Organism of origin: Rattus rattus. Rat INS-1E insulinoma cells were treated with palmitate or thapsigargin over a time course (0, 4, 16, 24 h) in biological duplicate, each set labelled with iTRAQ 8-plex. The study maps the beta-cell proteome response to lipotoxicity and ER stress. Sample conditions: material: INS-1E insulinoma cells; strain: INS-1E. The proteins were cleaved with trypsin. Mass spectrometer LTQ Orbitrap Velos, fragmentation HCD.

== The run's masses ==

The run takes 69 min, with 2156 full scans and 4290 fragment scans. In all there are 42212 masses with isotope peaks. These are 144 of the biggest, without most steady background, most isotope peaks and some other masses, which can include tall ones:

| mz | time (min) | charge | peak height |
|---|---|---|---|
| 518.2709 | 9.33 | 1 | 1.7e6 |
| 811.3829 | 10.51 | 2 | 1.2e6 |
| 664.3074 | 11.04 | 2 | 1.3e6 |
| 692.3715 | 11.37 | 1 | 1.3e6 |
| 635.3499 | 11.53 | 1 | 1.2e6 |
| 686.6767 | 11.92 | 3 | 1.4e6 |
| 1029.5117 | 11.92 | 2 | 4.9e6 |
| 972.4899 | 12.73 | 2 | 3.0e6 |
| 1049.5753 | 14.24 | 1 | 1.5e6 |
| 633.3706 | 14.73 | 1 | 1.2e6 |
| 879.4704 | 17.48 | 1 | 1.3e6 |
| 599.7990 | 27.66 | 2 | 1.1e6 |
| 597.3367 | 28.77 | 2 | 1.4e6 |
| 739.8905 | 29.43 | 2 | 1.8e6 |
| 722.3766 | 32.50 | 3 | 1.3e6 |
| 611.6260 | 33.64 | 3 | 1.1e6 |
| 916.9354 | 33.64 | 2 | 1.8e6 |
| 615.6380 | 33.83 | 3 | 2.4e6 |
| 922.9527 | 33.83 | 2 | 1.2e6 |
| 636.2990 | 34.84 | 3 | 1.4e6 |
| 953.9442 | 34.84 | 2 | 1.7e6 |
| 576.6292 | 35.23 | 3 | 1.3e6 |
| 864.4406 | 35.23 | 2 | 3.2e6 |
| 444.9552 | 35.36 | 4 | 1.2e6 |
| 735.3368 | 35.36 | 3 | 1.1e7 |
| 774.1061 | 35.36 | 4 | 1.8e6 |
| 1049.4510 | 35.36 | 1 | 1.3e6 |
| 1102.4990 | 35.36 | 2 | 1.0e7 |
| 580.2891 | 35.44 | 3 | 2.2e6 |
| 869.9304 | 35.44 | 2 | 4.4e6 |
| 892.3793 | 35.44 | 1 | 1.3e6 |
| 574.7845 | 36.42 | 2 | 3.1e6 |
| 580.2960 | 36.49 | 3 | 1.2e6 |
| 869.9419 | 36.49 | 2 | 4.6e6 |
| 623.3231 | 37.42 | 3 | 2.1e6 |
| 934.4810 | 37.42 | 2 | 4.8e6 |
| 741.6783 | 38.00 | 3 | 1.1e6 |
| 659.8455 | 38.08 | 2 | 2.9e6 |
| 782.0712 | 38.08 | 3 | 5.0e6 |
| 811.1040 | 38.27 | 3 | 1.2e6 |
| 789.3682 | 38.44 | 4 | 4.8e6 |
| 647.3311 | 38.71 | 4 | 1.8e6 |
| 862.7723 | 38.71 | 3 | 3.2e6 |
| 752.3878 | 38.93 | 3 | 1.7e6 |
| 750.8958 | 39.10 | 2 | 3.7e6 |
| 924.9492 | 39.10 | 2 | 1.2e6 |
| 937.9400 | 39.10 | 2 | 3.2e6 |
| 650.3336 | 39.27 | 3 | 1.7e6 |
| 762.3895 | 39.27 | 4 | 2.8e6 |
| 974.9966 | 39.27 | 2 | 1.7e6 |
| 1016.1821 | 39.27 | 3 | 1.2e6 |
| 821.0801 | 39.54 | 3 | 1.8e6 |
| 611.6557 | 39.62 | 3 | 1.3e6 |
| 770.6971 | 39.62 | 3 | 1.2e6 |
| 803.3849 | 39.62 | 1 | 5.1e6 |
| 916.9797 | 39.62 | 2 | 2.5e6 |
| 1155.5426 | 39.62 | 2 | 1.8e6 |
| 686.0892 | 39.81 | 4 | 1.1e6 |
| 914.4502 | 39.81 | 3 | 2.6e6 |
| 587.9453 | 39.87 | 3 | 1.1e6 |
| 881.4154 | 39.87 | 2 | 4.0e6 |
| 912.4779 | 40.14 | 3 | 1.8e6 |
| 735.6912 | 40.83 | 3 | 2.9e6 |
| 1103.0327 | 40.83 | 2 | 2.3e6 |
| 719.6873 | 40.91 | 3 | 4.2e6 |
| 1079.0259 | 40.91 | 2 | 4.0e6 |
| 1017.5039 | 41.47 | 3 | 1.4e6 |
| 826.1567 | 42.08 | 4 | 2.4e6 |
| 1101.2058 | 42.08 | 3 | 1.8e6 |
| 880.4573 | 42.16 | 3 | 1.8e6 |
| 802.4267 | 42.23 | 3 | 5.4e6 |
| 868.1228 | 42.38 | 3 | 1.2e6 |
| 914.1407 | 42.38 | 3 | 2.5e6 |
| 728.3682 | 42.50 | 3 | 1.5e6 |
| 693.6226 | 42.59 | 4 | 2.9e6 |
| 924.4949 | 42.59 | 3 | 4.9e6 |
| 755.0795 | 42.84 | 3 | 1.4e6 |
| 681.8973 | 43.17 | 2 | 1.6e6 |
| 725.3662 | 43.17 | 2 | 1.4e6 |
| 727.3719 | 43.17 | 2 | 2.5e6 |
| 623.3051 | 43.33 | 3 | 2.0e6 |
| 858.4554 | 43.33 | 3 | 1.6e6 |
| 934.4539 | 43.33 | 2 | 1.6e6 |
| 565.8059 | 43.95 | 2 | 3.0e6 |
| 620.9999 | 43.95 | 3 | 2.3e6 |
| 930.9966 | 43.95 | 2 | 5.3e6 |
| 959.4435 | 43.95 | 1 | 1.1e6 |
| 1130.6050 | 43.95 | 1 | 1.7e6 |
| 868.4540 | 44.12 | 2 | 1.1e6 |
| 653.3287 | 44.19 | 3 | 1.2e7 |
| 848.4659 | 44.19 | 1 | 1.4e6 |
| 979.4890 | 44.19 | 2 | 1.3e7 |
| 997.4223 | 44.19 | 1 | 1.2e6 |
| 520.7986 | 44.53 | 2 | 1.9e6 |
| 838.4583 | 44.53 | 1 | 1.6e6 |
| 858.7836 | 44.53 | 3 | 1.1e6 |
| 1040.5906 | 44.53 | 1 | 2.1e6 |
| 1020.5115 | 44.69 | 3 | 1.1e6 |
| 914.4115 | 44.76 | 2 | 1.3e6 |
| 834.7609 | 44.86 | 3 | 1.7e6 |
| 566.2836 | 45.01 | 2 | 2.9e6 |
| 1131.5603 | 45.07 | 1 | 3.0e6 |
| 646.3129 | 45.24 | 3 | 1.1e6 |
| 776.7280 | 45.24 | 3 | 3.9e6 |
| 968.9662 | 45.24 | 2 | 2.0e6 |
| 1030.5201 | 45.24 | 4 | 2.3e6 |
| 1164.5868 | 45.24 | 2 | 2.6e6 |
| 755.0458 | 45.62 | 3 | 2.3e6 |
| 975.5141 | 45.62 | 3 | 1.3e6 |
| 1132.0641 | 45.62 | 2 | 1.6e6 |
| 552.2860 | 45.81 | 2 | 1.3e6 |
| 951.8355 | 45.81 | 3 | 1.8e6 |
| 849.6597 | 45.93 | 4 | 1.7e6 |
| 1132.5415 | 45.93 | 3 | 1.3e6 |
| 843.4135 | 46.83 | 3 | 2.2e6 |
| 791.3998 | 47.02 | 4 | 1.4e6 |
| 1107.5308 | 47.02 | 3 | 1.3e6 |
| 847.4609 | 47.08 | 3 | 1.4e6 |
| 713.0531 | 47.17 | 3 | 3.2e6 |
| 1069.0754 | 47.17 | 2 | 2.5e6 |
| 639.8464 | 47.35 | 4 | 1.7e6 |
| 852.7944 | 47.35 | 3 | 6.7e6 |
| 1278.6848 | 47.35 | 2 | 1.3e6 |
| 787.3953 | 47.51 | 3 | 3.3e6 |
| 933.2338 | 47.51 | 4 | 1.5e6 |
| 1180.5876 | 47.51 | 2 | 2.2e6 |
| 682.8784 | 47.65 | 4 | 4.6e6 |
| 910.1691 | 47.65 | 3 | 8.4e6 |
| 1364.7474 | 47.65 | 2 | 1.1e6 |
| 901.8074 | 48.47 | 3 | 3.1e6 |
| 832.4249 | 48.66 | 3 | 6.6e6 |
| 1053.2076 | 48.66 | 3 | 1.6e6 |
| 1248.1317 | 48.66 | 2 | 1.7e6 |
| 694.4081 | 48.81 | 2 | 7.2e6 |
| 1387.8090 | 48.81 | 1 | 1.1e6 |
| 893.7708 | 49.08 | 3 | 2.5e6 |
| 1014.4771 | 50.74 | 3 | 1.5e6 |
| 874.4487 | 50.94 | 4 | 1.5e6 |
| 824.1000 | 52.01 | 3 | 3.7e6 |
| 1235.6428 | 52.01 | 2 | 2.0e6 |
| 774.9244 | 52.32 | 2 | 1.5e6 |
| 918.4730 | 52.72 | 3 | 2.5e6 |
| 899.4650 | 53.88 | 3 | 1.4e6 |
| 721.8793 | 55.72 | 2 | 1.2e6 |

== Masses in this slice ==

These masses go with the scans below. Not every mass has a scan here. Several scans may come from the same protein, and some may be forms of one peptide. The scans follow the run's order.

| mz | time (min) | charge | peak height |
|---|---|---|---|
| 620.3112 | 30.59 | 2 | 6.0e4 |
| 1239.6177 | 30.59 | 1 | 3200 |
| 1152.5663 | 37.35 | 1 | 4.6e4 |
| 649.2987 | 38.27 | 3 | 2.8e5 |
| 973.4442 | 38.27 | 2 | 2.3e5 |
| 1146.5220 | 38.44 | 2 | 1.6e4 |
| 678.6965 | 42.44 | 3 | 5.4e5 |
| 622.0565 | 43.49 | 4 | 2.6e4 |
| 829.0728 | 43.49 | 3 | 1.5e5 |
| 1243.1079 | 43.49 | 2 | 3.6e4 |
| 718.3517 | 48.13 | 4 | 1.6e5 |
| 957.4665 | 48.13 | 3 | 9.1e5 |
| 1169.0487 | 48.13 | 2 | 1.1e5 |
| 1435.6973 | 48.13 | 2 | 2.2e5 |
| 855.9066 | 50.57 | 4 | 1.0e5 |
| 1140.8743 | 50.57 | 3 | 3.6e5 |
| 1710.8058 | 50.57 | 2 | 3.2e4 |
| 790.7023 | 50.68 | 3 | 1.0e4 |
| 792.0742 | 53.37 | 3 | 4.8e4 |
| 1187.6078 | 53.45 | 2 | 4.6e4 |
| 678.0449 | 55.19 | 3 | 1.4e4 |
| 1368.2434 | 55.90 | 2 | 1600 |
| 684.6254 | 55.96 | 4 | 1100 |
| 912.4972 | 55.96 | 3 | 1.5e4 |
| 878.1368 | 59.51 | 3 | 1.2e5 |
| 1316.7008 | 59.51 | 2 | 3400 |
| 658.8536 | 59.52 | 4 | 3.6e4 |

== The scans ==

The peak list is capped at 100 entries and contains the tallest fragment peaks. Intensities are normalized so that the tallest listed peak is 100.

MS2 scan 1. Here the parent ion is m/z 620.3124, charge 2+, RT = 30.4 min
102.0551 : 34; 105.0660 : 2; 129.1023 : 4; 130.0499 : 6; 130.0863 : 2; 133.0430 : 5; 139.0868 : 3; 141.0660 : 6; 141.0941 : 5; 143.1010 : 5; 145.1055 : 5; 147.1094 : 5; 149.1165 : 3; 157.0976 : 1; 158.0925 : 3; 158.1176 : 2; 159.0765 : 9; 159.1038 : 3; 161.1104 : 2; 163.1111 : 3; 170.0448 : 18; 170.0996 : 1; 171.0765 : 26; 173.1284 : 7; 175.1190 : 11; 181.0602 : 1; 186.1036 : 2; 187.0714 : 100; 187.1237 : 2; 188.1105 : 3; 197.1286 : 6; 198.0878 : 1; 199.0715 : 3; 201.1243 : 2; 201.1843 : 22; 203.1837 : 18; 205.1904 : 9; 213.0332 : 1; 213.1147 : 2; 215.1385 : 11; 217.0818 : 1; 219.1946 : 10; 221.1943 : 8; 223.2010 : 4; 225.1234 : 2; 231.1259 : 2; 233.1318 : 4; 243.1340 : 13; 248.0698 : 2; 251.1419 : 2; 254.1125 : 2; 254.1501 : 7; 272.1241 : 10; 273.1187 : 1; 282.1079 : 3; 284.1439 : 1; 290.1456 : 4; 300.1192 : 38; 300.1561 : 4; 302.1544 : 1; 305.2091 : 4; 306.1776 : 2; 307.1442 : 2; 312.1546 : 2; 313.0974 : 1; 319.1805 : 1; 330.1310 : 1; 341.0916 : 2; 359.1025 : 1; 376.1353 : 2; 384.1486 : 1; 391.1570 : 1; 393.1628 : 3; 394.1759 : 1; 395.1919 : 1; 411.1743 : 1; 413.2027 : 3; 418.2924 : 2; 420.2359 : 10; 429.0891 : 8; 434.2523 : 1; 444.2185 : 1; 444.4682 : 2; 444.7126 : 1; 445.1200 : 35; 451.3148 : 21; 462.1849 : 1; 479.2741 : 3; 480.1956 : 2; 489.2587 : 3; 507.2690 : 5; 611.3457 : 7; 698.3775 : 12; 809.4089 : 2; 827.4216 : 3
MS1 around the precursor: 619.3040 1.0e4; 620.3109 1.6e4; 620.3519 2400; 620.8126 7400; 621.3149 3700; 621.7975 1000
Peak labels: 451.31 [y1 +K[iTRAQ8plex]], 611.35 [y2 +C[Carbamidomethyl]], 698.38 [y3 +S], 827.42 [y4 +E], 171.08 [b2 +[Acetyl]-AG], 300.12 [b3 +E], 413.20 [b4 +L], 809.41 [y4-H2O], 282.11 [b3-H2O], 395.19 [b4-H2O], 272.12 [a3], 300.16 [internal-GEL], 102.06 [imm E], 133.04 [imm C(cam)], 305.21 [whole tag]
Matches:
- [Acetyl]-AGELESC[Carbamidomethyl]K[iTRAQ8plex]: 99%
From: COMM domain-containing protein 1 (Commd1, A0ABK0LU39, Rattus norvegicus)

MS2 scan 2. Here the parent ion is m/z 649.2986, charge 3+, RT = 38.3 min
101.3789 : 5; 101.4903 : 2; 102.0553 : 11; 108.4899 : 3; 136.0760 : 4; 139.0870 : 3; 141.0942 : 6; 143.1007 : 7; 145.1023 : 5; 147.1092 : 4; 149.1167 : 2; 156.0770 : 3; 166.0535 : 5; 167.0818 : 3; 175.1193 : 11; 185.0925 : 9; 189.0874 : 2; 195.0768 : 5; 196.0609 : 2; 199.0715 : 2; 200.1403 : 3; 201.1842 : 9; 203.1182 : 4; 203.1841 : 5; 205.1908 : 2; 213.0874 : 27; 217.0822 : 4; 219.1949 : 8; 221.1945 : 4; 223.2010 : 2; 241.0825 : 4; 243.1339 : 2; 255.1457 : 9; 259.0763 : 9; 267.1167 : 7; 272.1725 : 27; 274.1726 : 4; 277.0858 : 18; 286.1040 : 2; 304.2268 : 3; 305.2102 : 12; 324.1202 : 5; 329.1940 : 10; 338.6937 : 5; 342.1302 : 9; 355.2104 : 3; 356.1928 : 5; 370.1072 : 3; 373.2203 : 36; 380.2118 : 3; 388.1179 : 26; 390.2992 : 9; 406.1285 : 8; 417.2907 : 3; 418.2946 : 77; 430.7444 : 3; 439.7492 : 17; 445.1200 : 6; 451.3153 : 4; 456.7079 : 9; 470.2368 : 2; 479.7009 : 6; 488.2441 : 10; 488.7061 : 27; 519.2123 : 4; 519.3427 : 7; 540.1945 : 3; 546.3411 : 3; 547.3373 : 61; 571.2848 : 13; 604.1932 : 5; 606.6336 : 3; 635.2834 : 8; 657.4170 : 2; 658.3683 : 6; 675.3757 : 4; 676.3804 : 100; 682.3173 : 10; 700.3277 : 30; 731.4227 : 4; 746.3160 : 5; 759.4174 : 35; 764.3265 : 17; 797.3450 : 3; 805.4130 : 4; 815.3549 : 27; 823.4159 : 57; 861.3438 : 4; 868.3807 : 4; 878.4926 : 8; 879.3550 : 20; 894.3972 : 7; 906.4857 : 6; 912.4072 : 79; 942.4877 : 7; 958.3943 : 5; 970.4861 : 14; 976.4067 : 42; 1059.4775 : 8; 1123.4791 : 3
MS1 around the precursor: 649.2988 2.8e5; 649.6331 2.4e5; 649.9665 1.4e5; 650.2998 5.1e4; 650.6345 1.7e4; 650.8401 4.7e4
Peak labels: 175.12 [y1 +R], 272.17 [y2 +P], 373.22 [y3 +T], 488.24 [y4 +D], 635.28 [y5 +M[Oxidation]], 764.33 [y6 +E], 879.36 [y7 +D], 976.41 [y8 +P], 488.71 [y8^2+], 1123.48 [y9 +F], 418.29 [b1 +[iTRAQ8plex]-L], 547.34 [b2 +E], 676.38 [b3 +E], 823.42 [b4 +M[Oxidation]], 970.49 [b5 +F], 255.15 [y2-NH3], 355.21 [y3-H2O], 356.19 [y3-NH3], 470.24 [y4-H2O], 571.28 [y5-CH4SO], 700.33 [y6-CH4SO], 746.32 [y6-H2O], 815.35 [y7-CH4SO], 861.34 [y7-H2O], 912.41 [y8-CH4SO], 958.39 [y8-H2O], 456.71 [y8-CH4SO^2+], 479.70 [y8-H2O^2+], 1059.48 [y9-CH4SO], 658.37 [b3-H2O], 759.42 [b4-CH4SO], 805.41 [b4-H2O], 906.49 [b5-CH4SO], 390.30 [a1], 519.34 [a2], 942.49 [a5], 185.09 [internal-PD-CO], 189.09 [internal-DT-CO], 199.07 [internal-DT-H2O], 213.09 [internal-PD], 217.08 [internal-DT], 259.08 [internal-EM[Oxidation]-H2O], 277.09 [internal-EM[Oxidation]], 324.12 [internal-PDE-H2O], 342.13 [internal-PDE], 388.12 [internal-EEM[Oxidation]-H2O], 406.13 [internal-EEM[Oxidation]], 604.19 [internal-PDEM[Oxidation]D], 102.06 [imm E], 305.21 [whole tag]
Matches:
- [iTRAQ8plex]-LEEM[Oxidation]FPDEM[Oxidation]DTPR: 99%
From: Pre-rRNA-processing protein TSR1 homolog (Tsr1, D3ZEM8, Rattus norvegicus)

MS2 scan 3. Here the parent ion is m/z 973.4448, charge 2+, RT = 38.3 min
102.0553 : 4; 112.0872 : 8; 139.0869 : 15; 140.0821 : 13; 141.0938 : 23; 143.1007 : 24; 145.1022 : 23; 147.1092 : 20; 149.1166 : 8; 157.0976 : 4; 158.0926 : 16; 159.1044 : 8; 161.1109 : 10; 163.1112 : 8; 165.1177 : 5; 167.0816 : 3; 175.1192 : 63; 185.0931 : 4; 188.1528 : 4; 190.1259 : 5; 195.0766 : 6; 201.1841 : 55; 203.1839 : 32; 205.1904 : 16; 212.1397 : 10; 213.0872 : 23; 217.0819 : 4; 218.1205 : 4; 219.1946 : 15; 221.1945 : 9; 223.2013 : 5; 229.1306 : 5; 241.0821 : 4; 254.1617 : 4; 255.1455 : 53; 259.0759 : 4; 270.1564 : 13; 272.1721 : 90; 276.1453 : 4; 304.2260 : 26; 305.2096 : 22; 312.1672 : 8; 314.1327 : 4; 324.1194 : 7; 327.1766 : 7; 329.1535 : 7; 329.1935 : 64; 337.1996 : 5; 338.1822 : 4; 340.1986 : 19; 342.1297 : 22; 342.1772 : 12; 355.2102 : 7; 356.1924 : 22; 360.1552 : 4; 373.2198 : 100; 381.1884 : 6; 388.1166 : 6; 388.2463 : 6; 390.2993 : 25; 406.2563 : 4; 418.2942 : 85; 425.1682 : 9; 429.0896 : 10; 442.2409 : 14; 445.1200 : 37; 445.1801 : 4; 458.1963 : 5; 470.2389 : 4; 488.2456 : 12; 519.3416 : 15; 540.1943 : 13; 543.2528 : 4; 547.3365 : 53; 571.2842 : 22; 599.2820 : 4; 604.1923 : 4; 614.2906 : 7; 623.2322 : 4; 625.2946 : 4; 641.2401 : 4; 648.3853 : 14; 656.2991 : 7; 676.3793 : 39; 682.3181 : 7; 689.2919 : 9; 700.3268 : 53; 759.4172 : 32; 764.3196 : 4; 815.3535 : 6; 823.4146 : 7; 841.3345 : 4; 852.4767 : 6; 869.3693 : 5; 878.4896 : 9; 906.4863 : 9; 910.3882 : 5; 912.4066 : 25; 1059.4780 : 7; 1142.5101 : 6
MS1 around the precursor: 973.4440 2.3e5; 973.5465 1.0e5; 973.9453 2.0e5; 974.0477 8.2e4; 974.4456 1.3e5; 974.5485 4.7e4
The same neutral mass as scan 2, at another charge and at about the same time. Recurring here: scan 2's b2, b3, b4, y1, y2, y3, y4 and y6.
Peak labels: 175.12 [y1 +R], 272.17 [y2 +P], 373.22 [y3 +T], 488.25 [y4 +D], 764.32 [y6 +EM[Oxidation]], 418.29 [b1 +[iTRAQ8plex]-L], 547.34 [b2 +E], 676.38 [b3 +E], 823.41 [b4 +M[Oxidation]], 158.09 [y1-NH3], 254.16 [y2-H2O], 255.15 [y2-NH3], 355.21 [y3-H2O], 356.19 [y3-NH3], 470.24 [y4-H2O], 571.28 [y5-CH4SO], 700.33 [y6-CH4SO], 815.35 [y7-CH4SO], 912.41 [y8-CH4SO], 1059.48 [y9-CH4SO], 759.42 [b4-CH4SO], 906.49 [b5-CH4SO], 390.30 [a1], 519.34 [a2], 648.39 [a3], 314.13 [internal-DTP], 324.12 [internal-PDE-H2O], 342.13 [internal-PDE], 360.16 [internal-FPD], 604.19 [internal-PDEM[Oxidation]D], 102.06 [imm E], 112.09 [imm R-NH3], 305.21 [whole tag]
Matches:
- [iTRAQ8plex]-LEEM[Oxidation]FPDEM[Oxidation]DTPR: 99%
From: Pre-rRNA-processing protein TSR1 homolog (Tsr1, D3ZEM8, Rattus norvegicus)

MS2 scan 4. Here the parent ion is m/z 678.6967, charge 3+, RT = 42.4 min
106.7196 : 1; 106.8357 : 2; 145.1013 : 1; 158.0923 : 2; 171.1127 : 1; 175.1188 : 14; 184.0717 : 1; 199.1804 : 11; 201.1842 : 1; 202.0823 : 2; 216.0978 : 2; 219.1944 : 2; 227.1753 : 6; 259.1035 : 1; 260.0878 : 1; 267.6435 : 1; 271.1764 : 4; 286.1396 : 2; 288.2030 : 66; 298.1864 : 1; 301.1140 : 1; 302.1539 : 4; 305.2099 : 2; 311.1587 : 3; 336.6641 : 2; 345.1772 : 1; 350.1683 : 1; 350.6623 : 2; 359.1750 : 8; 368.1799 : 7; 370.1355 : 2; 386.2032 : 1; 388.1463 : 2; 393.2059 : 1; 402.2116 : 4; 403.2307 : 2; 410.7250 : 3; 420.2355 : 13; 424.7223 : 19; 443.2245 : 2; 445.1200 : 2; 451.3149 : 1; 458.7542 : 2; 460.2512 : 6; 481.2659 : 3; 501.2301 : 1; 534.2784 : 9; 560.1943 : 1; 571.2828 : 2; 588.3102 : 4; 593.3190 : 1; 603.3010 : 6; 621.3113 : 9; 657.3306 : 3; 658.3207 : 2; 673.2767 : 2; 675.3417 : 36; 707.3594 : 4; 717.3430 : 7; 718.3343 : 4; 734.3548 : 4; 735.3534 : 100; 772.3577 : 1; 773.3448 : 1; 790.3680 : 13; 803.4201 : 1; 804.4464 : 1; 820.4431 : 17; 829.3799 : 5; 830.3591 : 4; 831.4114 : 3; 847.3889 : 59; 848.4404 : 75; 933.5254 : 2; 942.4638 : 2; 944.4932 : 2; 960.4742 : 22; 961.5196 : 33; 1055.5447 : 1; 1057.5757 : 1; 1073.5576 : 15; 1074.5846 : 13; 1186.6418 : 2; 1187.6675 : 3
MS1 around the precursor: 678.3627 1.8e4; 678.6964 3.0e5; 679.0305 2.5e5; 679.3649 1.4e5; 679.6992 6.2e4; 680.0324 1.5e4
Peak labels: 175.12 [y1 +R], 288.20 [y2 +L], 403.23 [y3 +D], 460.25 [y4 +G], 588.31 [y5 +Q], 675.34 [y6 +S], 790.37 [y7 +D], 847.39 [y8 +G], 960.47 [y9 +L], 1073.56 [y10 +L], 1186.64 [y11 +I], 420.24 [b1 +[iTRAQ8plex]-D], 534.28 [b2 +N], 621.31 [b3 +S], 735.35 [b4 +N], 848.44 [b5 +I], 961.52 [b6 +I], 158.09 [y1-NH3], 271.18 [y2-NH3], 386.20 [y3-NH3], 443.22 [y4-NH3], 571.28 [y5-NH3], 657.33 [y6-H2O], 658.32 [y6-NH3], 772.36 [y7-H2O], 773.34 [y7-NH3], 829.38 [y8-H2O], 830.36 [y8-NH3], 942.46 [y9-H2O], 1055.54 [y10-H2O], 603.30 [b3-H2O], 717.34 [b4-H2O], 718.33 [b4-NH3], 831.41 [b5-NH3], 944.49 [b6-NH3], 1057.58 [b7-NH3], 593.32 [a3], 707.36 [a4], 820.44 [a5], 933.53 [a6], 171.11 [internal-LG], 184.07 [internal-NS-H2O], 199.18 [internal-II-CO], 202.08 [internal-NS], 216.10 [internal-SQ], 227.18 [internal-II], 260.09 [internal-GDS], 286.14 [internal-LGD], 301.11 [internal-QGD], 388.15 [internal-GDSQ], 305.21 [whole tag]
Matches:
- [iTRAQ8plex]-DNSNIILLGDSQGDLR: 99%
From: 5'-nucleotidase (Nt5c3a, A6K122, Rattus norvegicus)

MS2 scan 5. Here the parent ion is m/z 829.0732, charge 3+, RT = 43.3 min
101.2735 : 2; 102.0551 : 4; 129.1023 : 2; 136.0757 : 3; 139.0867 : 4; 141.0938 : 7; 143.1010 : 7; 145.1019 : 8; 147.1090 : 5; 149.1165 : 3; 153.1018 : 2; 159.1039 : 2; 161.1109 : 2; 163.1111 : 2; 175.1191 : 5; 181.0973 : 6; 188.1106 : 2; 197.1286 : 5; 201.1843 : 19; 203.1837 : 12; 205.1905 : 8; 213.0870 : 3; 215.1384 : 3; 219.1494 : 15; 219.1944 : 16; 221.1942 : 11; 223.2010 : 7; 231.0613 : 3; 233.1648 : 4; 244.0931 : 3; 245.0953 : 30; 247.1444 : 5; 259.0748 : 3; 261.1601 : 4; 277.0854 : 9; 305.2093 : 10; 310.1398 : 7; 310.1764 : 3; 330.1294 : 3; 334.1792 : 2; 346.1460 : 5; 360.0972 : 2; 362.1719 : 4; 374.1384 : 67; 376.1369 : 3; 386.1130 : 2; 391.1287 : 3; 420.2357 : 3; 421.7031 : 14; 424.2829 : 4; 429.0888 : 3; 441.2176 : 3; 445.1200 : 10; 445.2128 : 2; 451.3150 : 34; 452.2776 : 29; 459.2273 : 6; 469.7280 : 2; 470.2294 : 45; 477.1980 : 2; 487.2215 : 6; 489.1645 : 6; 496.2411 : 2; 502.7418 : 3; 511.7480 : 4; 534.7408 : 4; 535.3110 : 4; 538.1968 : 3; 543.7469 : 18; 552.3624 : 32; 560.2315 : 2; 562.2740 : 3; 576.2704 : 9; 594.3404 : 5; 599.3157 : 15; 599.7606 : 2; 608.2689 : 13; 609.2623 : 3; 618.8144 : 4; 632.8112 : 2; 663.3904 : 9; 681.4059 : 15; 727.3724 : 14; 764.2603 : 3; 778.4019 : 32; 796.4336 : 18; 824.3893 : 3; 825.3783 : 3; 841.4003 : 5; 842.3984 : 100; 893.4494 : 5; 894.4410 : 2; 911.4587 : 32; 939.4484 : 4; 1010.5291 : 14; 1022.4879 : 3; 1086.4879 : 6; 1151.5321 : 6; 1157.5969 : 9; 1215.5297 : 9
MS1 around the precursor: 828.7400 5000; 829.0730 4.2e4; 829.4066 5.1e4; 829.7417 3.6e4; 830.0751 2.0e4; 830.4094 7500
Peak labels: 451.32 [y1 +K[iTRAQ8plex]], 552.36 [y2 +T], 681.41 [y3 +E], 796.43 [y4 +D], 911.46 [y5 +D], 1010.53 [y6 +V], 1157.60 [y7 +F], 452.28 [b1 +[iTRAQ8plex]-F], 599.32 [b2 +M[Oxidation]], 727.37 [b3 +Q], 842.40 [b4 +D], 939.45 [b5 +P], 1086.49 [b6 +M[Oxidation]], 1215.53 [b7 +E], 663.39 [y3-H2O], 893.45 [y5-H2O], 894.44 [y5-NH3], 535.31 [b2-CH4SO], 778.40 [b4-CH4SO], 824.39 [b4-H2O], 825.38 [b4-NH3], 1022.49 [b6-CH4SO], 1151.53 [b7-CH4SO], 424.28 [a1], 213.09 [internal-DP], 219.15 [internal-FV-CO], 231.06 [internal-DD], 233.16 [internal-IF-CO], 244.09 [internal-QD], 245.10 [internal-PM[Oxidation]], 247.14 [internal-FV], 259.07 [internal-M[Oxidation]E-H2O], 261.16 [internal-IF], 277.09 [internal-M[Oxidation]E], 330.13 [internal-VDD], 360.10 [internal-DDE], 362.17 [internal-FVD], 374.14 [internal-PM[Oxidation]E], 391.13 [internal-M[Oxidation]QD], 477.20 [internal-FVDD], 487.22 [internal-PM[Oxidation]EI], 489.16 [internal-DPM[Oxidation]E], 102.06 [imm E], 305.21 [whole tag]
Matches:
- [iTRAQ8plex]-FM[Oxidation]QDPM[Oxidation]EIFVDDETK[iTRAQ8plex]: 99%
From: Spliceosome RNA helicase Ddx39b (Ddx39b, Q63413, Rattus norvegicus)

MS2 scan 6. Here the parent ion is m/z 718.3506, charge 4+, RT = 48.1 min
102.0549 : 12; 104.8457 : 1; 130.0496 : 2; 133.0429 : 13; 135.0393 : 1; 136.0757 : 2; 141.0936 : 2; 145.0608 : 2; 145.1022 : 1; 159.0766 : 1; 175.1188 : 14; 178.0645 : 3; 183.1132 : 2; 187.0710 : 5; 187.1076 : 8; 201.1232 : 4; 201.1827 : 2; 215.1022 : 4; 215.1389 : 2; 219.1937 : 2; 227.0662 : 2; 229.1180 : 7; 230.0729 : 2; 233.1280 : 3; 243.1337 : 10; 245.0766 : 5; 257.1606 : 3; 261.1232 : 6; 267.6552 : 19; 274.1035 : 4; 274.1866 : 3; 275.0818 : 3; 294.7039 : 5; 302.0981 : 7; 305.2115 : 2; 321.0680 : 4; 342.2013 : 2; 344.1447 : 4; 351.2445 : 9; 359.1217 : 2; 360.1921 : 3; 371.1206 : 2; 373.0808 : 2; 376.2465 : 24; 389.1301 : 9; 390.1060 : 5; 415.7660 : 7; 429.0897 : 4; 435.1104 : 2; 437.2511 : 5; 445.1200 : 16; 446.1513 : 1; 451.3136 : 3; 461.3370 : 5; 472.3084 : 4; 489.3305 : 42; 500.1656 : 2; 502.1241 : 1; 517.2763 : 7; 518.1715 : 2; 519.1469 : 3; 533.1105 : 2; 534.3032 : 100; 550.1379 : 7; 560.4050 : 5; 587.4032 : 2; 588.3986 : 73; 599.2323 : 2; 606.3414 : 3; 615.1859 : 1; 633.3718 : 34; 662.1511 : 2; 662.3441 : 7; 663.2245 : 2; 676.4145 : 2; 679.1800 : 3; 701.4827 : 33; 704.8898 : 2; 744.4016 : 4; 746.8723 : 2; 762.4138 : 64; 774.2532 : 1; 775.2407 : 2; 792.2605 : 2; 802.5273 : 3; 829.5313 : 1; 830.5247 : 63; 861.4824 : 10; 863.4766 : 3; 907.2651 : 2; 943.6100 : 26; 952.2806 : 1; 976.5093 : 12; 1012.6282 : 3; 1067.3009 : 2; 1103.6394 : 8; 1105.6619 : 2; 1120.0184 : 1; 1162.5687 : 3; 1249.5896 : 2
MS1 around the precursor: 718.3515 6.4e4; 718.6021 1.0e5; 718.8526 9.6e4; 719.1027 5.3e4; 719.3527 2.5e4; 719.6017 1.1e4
Peak labels: 175.12 [y1 +R], 274.19 [y2 +V], 437.25 [y3 +Y], 534.30 [y4 +P], 267.66 [y4^2+], 633.37 [y5 +V], 762.41 [y6 +E], 861.48 [y7 +V], 976.51 [y8 +D], 1162.57 [y10 +GE], 1249.59 [y11 +S], 376.25 [b1 +[iTRAQ8plex]-A], 489.33 [b2 +L], 588.40 [b3 +V], 701.48 [b4 +L], 830.52 [b5 +E], 943.61 [b6 +L], 1103.64 [b7 +C[Carbamidomethyl]], 257.16 [y2-NH3], 517.28 [y4-NH3], 744.40 [y6-H2O], 461.34 [a2], 560.41 [a3], 802.53 [a5], 145.06 [internal-SG], 159.08 [internal-GE-CO], 187.07 [internal-GE], 187.11 [internal-DV-CO], 201.12 [internal-VE-CO], 215.10 [internal-DV], 215.14 [internal-LE-CO], 227.07 [internal-DE-H2O], 229.12 [internal-VE], 230.07 [internal-ND], 233.13 [internal-PY-CO], 243.13 [internal-LE], 245.08 [internal-DE], 261.12 [internal-PY], 274.10 [internal-ESG], 275.08 [internal-C[Carbamidomethyl]N], 302.10 [internal-GED], 321.07 [internal-C[Carbamidomethyl]C[Carbamidomethyl]], 342.20 [internal-VLE], 344.14 [internal-EDV], 359.12 [internal-NDE], 360.19 [internal-VPY], 389.13 [internal-DESG], 390.11 [internal-C[Carbamidomethyl]ND], 435.11 [internal-C[Carbamidomethyl]C[Carbamidomethyl]N], 446.15 [internal-NDES], 519.15 [internal-C[Carbamidomethyl]NDE], 550.14 [internal-C[Carbamidomethyl]C[Carbamidomethyl]ND], 102.05 [imm E], 133.04 [imm C(cam)], 136.08 [imm Y], 305.21 [whole tag]
Matches:
- [iTRAQ8plex]-ALVLELC[Carbamidomethyl]C[Carbamidomethyl]NDESGEDVEVPYVR: 99%
From: Ubiquitin-like modifier-activating enzyme 1 (Uba1, Q5U300, Rattus norvegicus)

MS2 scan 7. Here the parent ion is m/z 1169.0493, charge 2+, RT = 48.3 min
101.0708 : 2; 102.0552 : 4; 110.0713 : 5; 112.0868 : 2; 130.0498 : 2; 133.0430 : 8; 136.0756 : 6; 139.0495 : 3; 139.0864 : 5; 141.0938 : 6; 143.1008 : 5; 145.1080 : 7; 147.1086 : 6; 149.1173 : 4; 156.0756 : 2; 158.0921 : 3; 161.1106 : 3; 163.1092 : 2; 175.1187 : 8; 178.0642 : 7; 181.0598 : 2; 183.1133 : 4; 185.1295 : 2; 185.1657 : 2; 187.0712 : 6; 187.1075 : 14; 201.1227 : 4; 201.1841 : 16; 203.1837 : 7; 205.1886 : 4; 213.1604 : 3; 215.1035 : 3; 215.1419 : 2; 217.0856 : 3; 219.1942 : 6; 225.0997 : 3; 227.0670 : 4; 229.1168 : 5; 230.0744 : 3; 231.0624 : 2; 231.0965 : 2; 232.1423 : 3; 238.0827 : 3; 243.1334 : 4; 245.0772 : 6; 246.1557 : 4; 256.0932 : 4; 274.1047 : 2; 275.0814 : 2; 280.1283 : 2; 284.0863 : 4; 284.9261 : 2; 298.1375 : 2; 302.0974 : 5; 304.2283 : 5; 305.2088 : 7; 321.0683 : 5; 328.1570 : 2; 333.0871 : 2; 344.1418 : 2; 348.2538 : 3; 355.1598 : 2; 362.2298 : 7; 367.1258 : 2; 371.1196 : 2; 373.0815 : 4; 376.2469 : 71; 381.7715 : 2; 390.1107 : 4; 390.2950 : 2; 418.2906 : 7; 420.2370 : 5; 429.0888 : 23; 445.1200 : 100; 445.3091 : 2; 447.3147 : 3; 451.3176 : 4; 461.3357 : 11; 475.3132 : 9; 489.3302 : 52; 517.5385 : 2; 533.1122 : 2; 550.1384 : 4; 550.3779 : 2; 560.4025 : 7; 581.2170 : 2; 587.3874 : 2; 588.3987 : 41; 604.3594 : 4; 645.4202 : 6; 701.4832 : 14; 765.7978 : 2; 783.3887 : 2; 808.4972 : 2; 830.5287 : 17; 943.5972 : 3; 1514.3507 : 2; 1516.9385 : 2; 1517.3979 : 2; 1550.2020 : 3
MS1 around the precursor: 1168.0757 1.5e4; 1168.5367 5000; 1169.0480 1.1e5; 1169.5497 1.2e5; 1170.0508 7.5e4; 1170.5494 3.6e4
Peak labels: no assignments
Matches: no reliable match

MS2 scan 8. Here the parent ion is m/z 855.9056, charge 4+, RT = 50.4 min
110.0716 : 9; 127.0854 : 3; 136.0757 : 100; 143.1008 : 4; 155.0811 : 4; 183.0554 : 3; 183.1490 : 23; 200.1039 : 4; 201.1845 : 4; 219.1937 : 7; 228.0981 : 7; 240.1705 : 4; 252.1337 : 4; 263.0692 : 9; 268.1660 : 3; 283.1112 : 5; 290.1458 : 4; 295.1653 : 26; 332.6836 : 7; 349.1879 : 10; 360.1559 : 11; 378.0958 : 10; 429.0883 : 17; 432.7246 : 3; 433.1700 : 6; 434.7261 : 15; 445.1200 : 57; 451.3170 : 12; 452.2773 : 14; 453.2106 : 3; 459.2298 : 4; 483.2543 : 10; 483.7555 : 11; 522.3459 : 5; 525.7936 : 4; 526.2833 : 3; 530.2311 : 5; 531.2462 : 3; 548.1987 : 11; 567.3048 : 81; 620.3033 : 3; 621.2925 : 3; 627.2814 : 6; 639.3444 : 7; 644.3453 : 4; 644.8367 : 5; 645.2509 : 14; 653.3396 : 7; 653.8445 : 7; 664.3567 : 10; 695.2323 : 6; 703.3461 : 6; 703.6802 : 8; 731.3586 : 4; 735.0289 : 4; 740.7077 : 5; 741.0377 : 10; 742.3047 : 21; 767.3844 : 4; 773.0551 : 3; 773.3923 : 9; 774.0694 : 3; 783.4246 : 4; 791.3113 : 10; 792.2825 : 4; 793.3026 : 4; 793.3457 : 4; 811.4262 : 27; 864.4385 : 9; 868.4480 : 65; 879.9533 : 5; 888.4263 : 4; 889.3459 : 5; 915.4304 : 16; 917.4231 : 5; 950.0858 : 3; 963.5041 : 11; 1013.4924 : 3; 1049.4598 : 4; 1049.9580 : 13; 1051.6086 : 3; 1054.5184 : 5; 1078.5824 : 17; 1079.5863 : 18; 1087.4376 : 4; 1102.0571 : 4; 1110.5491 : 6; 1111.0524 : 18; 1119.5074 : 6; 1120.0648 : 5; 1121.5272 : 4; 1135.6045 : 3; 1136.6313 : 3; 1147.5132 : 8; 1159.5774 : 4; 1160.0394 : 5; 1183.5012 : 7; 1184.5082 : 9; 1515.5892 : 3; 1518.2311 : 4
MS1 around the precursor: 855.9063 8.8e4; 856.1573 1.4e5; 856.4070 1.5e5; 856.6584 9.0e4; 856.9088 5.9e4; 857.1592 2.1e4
Peak labels: 295.17 [y2 +YL], 1183.50 [y10], 1049.46 [y19^2+], 452.28 [b1 +[iTRAQ8plex]-F], 567.30 [b2 +D], 664.36 [b3 +P], 811.43 [b4 +F], 868.45 [b5 +G], 1078.58 [b7 +PI], 1135.60 [b8 +G], 1119.51 [y10-CH4SO], 1110.55 [b19-H2O^2+], 1111.05 [b19-NH3^2+], 1159.58 [b20-NH3^2+], 783.42 [a4], 252.13 [internal-PPG], 268.17 [internal-GPI], 349.19 [internal-PPPG], 360.16 [internal-DPF], 378.10 [internal-DDM[Oxidation]], 433.17 [internal-PGYD], 453.21 [internal-PSGPN], 548.20 [internal-PGYDD], 627.28 [internal-PPPGYD], 645.25 [internal-PPGYDD], 695.23 [internal-PGYDDM[Oxidation]], 110.07 [imm H], 136.08 [imm Y], 1079.59 [b7 13C], 1184.51 [y10 13C]
Matches:
- [iTRAQ8plex]-FDPFGPIGTSPSGPNPDHLPPPGYDDM[Oxidation]YL: 90%
From: Proteasome inhibitor PI31 subunit (Psmf1, Q5XIU5, Rattus norvegicus)

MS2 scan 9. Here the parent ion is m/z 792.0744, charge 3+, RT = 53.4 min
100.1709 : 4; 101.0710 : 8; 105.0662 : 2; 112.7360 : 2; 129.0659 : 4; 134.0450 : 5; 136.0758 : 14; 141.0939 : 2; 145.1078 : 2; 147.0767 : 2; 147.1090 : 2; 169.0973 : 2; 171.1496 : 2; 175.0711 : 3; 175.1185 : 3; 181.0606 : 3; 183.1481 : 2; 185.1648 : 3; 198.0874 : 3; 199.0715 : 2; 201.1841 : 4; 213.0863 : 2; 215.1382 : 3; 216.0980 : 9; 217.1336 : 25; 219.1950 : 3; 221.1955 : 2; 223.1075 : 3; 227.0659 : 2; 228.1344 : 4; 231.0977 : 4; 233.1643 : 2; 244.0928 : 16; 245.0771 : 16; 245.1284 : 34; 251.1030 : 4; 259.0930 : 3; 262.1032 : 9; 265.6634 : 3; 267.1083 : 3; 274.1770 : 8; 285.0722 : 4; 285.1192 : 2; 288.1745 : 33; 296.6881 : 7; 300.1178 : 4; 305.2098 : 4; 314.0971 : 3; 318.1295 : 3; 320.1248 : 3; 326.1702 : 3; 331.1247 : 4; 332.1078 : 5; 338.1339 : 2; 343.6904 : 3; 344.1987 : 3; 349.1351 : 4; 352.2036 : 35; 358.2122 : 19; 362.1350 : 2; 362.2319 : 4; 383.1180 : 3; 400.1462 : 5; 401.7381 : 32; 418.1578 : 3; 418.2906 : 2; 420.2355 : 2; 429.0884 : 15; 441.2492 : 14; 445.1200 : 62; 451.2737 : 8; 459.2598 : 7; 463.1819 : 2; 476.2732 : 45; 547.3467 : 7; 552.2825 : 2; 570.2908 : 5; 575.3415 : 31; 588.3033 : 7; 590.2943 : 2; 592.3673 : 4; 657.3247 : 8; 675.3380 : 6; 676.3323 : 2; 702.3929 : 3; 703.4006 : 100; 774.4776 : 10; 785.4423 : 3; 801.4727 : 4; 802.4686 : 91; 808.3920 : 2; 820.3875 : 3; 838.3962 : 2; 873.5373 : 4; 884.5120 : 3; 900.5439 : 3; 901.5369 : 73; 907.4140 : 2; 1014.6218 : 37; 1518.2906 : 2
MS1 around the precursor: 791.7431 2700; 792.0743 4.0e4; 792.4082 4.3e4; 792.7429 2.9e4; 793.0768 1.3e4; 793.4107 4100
Peak labels: 134.05 [y1 +D], 262.10 [y2 +Q], 349.14 [y3 +S], 362.23 [b1 +[iTRAQ8plex]-G], 476.27 [b2 +N], 575.34 [b3 +V], 703.40 [b4 +Q], 802.47 [b5 +V], 901.54 [b6 +V], 1014.62 [b7 +I], 244.09 [y2-H2O], 245.08 [y2-NH3], 331.12 [y3-H2O], 332.11 [y3-NH3], 418.16 [y4-H2O], 785.44 [b5-NH3], 884.51 [b6-NH3], 547.35 [a3], 774.48 [a5], 873.54 [a6], 147.08 [internal-SS-CO], 175.07 [internal-SS], 198.09 [internal-SQ-H2O], 213.09 [internal-TE-H2O], 215.14 [internal-LT], 216.10 [internal-SQ], 217.13 [internal-PF-CO], 223.11 [internal-SY-CO], 228.13 [internal-VQ], 231.10 [internal-TE], 245.13 [internal-PF], 251.10 [internal-SY], 300.12 [internal-TES-H2O], 318.13 [internal-TES], 320.12 [internal-SYS-H2O], 338.13 [internal-SYS], 358.21 [internal-IPF], 441.25 [internal-NVQV], 459.26 [internal-PFLT], 588.30 [internal-PFLTE], 675.34 [internal-PFLTES], 101.07 [imm Q], 136.08 [imm Y], 305.21 [whole tag], 676.33 [internal-PFLTES 13C]
Matches:
- [iTRAQ8plex]-GNVQVVIPFLTESYSSSQD: 99%
From: Ubiquitin-like modifier-activating enzyme 1 (Uba1, Q5U300, Rattus norvegicus)

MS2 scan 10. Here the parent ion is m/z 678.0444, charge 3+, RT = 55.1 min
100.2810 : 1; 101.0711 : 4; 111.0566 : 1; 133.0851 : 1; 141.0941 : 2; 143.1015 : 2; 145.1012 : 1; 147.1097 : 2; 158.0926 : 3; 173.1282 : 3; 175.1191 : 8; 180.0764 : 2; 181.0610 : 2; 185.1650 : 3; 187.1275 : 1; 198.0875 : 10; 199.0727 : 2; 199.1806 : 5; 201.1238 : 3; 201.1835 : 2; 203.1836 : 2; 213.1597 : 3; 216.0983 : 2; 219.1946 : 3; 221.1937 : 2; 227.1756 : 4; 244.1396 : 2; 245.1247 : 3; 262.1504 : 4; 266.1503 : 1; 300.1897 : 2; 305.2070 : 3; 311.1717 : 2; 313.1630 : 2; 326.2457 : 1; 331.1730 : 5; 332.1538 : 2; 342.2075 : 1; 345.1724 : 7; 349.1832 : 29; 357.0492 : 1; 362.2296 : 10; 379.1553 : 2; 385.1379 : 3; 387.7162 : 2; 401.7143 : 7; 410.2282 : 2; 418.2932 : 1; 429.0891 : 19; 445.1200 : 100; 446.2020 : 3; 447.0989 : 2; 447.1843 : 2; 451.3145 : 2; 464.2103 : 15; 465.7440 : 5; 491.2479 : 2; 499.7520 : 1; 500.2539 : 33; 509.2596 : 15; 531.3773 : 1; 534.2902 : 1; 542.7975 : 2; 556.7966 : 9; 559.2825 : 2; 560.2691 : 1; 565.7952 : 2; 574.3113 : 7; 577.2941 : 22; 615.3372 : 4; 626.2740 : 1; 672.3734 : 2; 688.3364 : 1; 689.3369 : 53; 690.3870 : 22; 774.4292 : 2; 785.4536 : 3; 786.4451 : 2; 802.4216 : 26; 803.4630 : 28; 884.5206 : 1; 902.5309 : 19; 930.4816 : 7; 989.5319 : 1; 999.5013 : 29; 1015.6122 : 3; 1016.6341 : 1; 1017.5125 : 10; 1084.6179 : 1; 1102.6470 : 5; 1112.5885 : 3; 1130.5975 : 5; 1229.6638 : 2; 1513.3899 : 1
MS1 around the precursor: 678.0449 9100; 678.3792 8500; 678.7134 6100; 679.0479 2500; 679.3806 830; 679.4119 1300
Peak labels: 175.12 [y1 +R], 262.15 [y2 +S], 349.18 [y3 +S], 464.21 [y4 +D], 577.29 [y5 +L], 690.39 [y6 +L], 803.46 [y7 +L], 902.53 [y8 +V], 1015.61 [y9 +L], 1102.65 [y10 +S], 362.23 [b1 +[iTRAQ8plex]-G], 574.31 [b3 +PD], 689.34 [b4 +D], 802.42 [b5 +L], 930.48 [b6 +Q], 1017.51 [b7 +S], 1130.60 [b8 +L], 1229.66 [b9 +V], 158.09 [y1-NH3], 244.14 [y2-H2O], 245.12 [y2-NH3], 331.17 [y3-H2O], 332.15 [y3-NH3], 446.20 [y4-H2O], 447.18 [y4-NH3], 559.28 [y5-H2O], 560.27 [y5-NH3], 785.45 [y7-H2O], 786.45 [y7-NH3], 884.52 [y8-H2O], 1084.62 [y10-H2O], 999.50 [b7-H2O], 1112.59 [b8-H2O], 774.43 [a5], 989.53 [a7], 173.13 [internal-SL-CO], 185.17 [internal-LV-CO], 198.09 [internal-QS-H2O], 199.18 [internal-LL-CO], 201.12 [internal-SL], 213.16 [internal-LV], 216.10 [internal-QS], 227.18 [internal-LL], 300.19 [internal-SLV], 326.25 [internal-LVL], 342.21 [internal-LLD], 101.07 [imm Q], 305.21 [whole tag]
Matches:
- [iTRAQ8plex]-GPDDLQSLVLLLDSSR: 99%
From: NAD(+) hydrolase SARM1 (Sarm1, D3ZUM2, Rattus norvegicus)

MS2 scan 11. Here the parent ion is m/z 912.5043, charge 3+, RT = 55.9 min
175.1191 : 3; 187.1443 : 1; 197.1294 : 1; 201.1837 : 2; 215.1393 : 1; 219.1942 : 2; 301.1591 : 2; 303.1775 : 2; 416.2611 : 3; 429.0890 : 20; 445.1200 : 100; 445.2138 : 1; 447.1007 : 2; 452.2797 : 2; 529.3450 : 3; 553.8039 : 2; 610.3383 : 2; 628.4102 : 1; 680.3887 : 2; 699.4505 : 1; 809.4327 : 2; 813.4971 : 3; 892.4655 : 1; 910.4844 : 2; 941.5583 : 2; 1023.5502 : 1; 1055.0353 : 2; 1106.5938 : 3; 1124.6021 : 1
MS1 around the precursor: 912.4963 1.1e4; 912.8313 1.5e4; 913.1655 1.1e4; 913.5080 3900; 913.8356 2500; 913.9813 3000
Peak labels: 175.12 [y1 +R], 303.18 [y2 +Q], 416.26 [y3 +I], 529.35 [y4 +I], 628.41 [y5 +V], 699.45 [y6 +A], 813.50 [y7 +N], 941.56 [y8 +Q], 452.28 [b1 +[iTRAQ8plex]-F], 680.39 [b3 +LD], 809.43 [b4 +E], 910.48 [b5 +T], 1023.55 [b6 +L], 1124.60 [b7 +T], 892.47 [b5-H2O], 1106.59 [b7-H2O]
Matches:
- [iTRAQ8plex]-FLDETLTLEEADLQNAVIIQR: 90%
From: UBX domain-containing protein 2A (Ubxn2a, D3ZID8, Rattus norvegicus)

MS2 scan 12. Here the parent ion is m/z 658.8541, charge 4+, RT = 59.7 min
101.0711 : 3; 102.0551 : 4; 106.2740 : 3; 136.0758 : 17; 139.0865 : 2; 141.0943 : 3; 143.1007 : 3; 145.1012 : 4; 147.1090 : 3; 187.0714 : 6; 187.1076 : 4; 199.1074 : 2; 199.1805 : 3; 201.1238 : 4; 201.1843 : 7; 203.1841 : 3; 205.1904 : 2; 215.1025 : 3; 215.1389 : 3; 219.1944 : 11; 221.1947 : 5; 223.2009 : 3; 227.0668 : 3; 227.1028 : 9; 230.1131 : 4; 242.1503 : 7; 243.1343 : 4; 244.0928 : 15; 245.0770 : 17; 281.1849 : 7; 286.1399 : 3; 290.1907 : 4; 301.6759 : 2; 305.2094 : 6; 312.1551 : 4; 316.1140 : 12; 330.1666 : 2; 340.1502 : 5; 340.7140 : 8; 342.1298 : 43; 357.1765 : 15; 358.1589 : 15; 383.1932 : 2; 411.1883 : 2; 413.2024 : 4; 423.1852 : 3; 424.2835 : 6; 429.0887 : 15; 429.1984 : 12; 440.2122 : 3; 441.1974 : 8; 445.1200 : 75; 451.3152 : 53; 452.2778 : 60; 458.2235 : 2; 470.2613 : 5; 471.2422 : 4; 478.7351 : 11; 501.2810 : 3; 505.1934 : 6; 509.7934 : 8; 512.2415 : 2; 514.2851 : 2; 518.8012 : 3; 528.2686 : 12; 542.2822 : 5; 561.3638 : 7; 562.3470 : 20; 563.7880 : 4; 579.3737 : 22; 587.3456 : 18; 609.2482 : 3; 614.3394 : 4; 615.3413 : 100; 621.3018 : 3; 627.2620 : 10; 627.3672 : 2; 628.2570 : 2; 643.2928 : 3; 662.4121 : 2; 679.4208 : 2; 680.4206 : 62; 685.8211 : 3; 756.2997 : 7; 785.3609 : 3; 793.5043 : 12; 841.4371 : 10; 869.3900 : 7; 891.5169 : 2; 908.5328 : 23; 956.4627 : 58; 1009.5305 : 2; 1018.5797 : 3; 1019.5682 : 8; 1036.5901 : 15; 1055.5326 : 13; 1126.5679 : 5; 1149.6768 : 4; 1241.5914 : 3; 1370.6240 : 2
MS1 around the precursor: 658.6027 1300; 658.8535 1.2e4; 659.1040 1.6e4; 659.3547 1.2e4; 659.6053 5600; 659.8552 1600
Peak labels: 451.32 [y1 +K[iTRAQ8plex]], 579.37 [y2 +Q], 290.19 [y2^2+], 680.42 [y3 +T], 340.71 [y3^2+], 793.50 [y4 +I], 908.53 [y5 +D], 1036.59 [y6 +Q], 518.80 [y6^2+], 1149.68 [y7 +I], 1009.53 [y15^2+], 452.28 [b1 +[iTRAQ8plex]-F], 615.34 [b2 +Y], 841.44 [b4 +PE], 956.46 [b5 +D], 1055.53 [b6 +V], 1126.57 [b7 +A], 1241.59 [b8 +D], 1370.62 [b9 +E], 561.36 [y2-H2O], 562.35 [y2-NH3], 662.41 [y3-H2O], 1018.58 [y6-H2O], 1019.57 [y6-NH3], 509.79 [y6-H2O^2+], 424.28 [a1], 587.35 [a2], 187.07 [internal-AD], 187.11 [internal-DV-CO], 199.11 [internal-PE-CO], 215.10 [internal-DV], 215.14 [internal-IT], 227.07 [internal-ED-H2O], 227.10 [internal-PE], 230.11 [internal-TQ], 242.15 [internal-IQ], 243.13 [internal-EL], 244.09 [internal-QD], 245.08 [internal-ED], 286.14 [internal-DVA], 312.16 [internal-DIT-H2O], 316.11 [internal-ADE], 330.17 [internal-DIT], 340.15 [internal-DEL-H2O], 342.13 [internal-PED], 357.18 [internal-IQD], 358.16 [internal-DEL], 429.20 [internal-ADEL], 441.20 [internal-PEDV], 458.22 [internal-QDIT], 470.26 [internal-LIQD], 471.24 [internal-DELI], 505.19 [internal-YPED], 627.26 [internal-PEDVAD], 101.07 [imm Q], 102.06 [imm E], 136.08 [imm Y], 305.21 [whole tag], 628.26 [internal-PEDVAD 13C]
Matches:
- [iTRAQ8plex]-FYPEDVADELIQDITQK[iTRAQ8plex]: 99%
From: Ezrin (Ezr, P31977, Rattus norvegicus)

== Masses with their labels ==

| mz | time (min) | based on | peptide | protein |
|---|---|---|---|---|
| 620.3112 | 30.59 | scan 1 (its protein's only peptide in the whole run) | [Acetyl]-AGELESC[Carbamidomethyl]K[iTRAQ8plex] | Commd1 (rests on one peptide) |
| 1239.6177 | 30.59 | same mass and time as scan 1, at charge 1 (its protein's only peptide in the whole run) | [Acetyl]-AGELESC[Carbamidomethyl]K[iTRAQ8plex] | Commd1 (rests on one peptide) |
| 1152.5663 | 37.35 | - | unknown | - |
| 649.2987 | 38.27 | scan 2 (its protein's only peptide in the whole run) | [iTRAQ8plex]-LEEM[Oxidation]FPDEM[Oxidation]DTPR | Tsr1 (rests on one peptide) |
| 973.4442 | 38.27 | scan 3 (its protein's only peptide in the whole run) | [iTRAQ8plex]-LEEM[Oxidation]FPDEM[Oxidation]DTPR | Tsr1 (rests on one peptide) |
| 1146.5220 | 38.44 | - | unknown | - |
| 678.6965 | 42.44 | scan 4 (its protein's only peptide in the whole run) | [iTRAQ8plex]-DNSNIILLGDSQGDLR | Nt5c3a (rests on one peptide) |
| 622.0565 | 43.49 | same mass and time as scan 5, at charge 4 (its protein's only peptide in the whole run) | [iTRAQ8plex]-FM[Oxidation]QDPM[Oxidation]EIFVDDETK[iTRAQ8plex] | Ddx39b (rests on one peptide) |
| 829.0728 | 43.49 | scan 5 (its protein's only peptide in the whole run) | [iTRAQ8plex]-FM[Oxidation]QDPM[Oxidation]EIFVDDETK[iTRAQ8plex] | Ddx39b (rests on one peptide) |
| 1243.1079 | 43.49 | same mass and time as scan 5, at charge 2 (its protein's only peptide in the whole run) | [iTRAQ8plex]-FM[Oxidation]QDPM[Oxidation]EIFVDDETK[iTRAQ8plex] | Ddx39b (rests on one peptide) |
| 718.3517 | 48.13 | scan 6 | [iTRAQ8plex]-ALVLELC[Carbamidomethyl]C[Carbamidomethyl]NDESGEDVEVPYVR | Uba1 |
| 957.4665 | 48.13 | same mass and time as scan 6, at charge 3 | [iTRAQ8plex]-ALVLELC[Carbamidomethyl]C[Carbamidomethyl]NDESGEDVEVPYVR | Uba1 |
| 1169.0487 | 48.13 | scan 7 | unknown | - |
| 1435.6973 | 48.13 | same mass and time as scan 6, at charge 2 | [iTRAQ8plex]-ALVLELC[Carbamidomethyl]C[Carbamidomethyl]NDESGEDVEVPYVR | Uba1 |
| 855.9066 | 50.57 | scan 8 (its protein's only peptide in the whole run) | [iTRAQ8plex]-FDPFGPIGTSPSGPNPDHLPPPGYDDM[Oxidation]YL | Psmf1 (rests on one peptide) |
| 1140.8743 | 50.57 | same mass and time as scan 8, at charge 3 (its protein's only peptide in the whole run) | [iTRAQ8plex]-FDPFGPIGTSPSGPNPDHLPPPGYDDM[Oxidation]YL | Psmf1 (rests on one peptide) |
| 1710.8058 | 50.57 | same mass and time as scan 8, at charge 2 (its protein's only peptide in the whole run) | [iTRAQ8plex]-FDPFGPIGTSPSGPNPDHLPPPGYDDM[Oxidation]YL | Psmf1 (rests on one peptide) |
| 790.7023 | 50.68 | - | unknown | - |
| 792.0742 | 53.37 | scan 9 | [iTRAQ8plex]-GNVQVVIPFLTESYSSSQD | Uba1 |
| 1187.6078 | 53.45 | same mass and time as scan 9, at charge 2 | [iTRAQ8plex]-GNVQVVIPFLTESYSSSQD | Uba1 |
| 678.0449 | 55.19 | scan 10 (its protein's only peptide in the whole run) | [iTRAQ8plex]-GPDDLQSLVLLLDSSR | Sarm1 (rests on one peptide) |
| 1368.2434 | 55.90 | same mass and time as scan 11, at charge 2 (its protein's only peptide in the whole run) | [iTRAQ8plex]-FLDETLTLEEADLQNAVIIQR | Ubxn2a (rests on one peptide) |
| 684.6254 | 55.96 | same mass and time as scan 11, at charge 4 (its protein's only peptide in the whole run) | [iTRAQ8plex]-FLDETLTLEEADLQNAVIIQR | Ubxn2a (rests on one peptide) |
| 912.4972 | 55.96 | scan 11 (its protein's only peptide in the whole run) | [iTRAQ8plex]-FLDETLTLEEADLQNAVIIQR | Ubxn2a (rests on one peptide) |
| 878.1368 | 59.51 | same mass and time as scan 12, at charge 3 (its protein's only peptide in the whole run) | [iTRAQ8plex]-FYPEDVADELIQDITQK[iTRAQ8plex] | Ezr (rests on one peptide) |
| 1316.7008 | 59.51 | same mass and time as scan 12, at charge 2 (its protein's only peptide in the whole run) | [iTRAQ8plex]-FYPEDVADELIQDITQK[iTRAQ8plex] | Ezr (rests on one peptide) |
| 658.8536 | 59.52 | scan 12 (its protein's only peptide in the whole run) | [iTRAQ8plex]-FYPEDVADELIQDITQK[iTRAQ8plex] | Ezr (rests on one peptide) |

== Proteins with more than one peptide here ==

- Scans 6 and 9: 2 peptides of Ubiquitin-like modifier-activating enzyme 1 (Uba1, Q5U300, Rattus norvegicus). These scans cover residues 605-623 and 1033-1054 of its 1058 residues.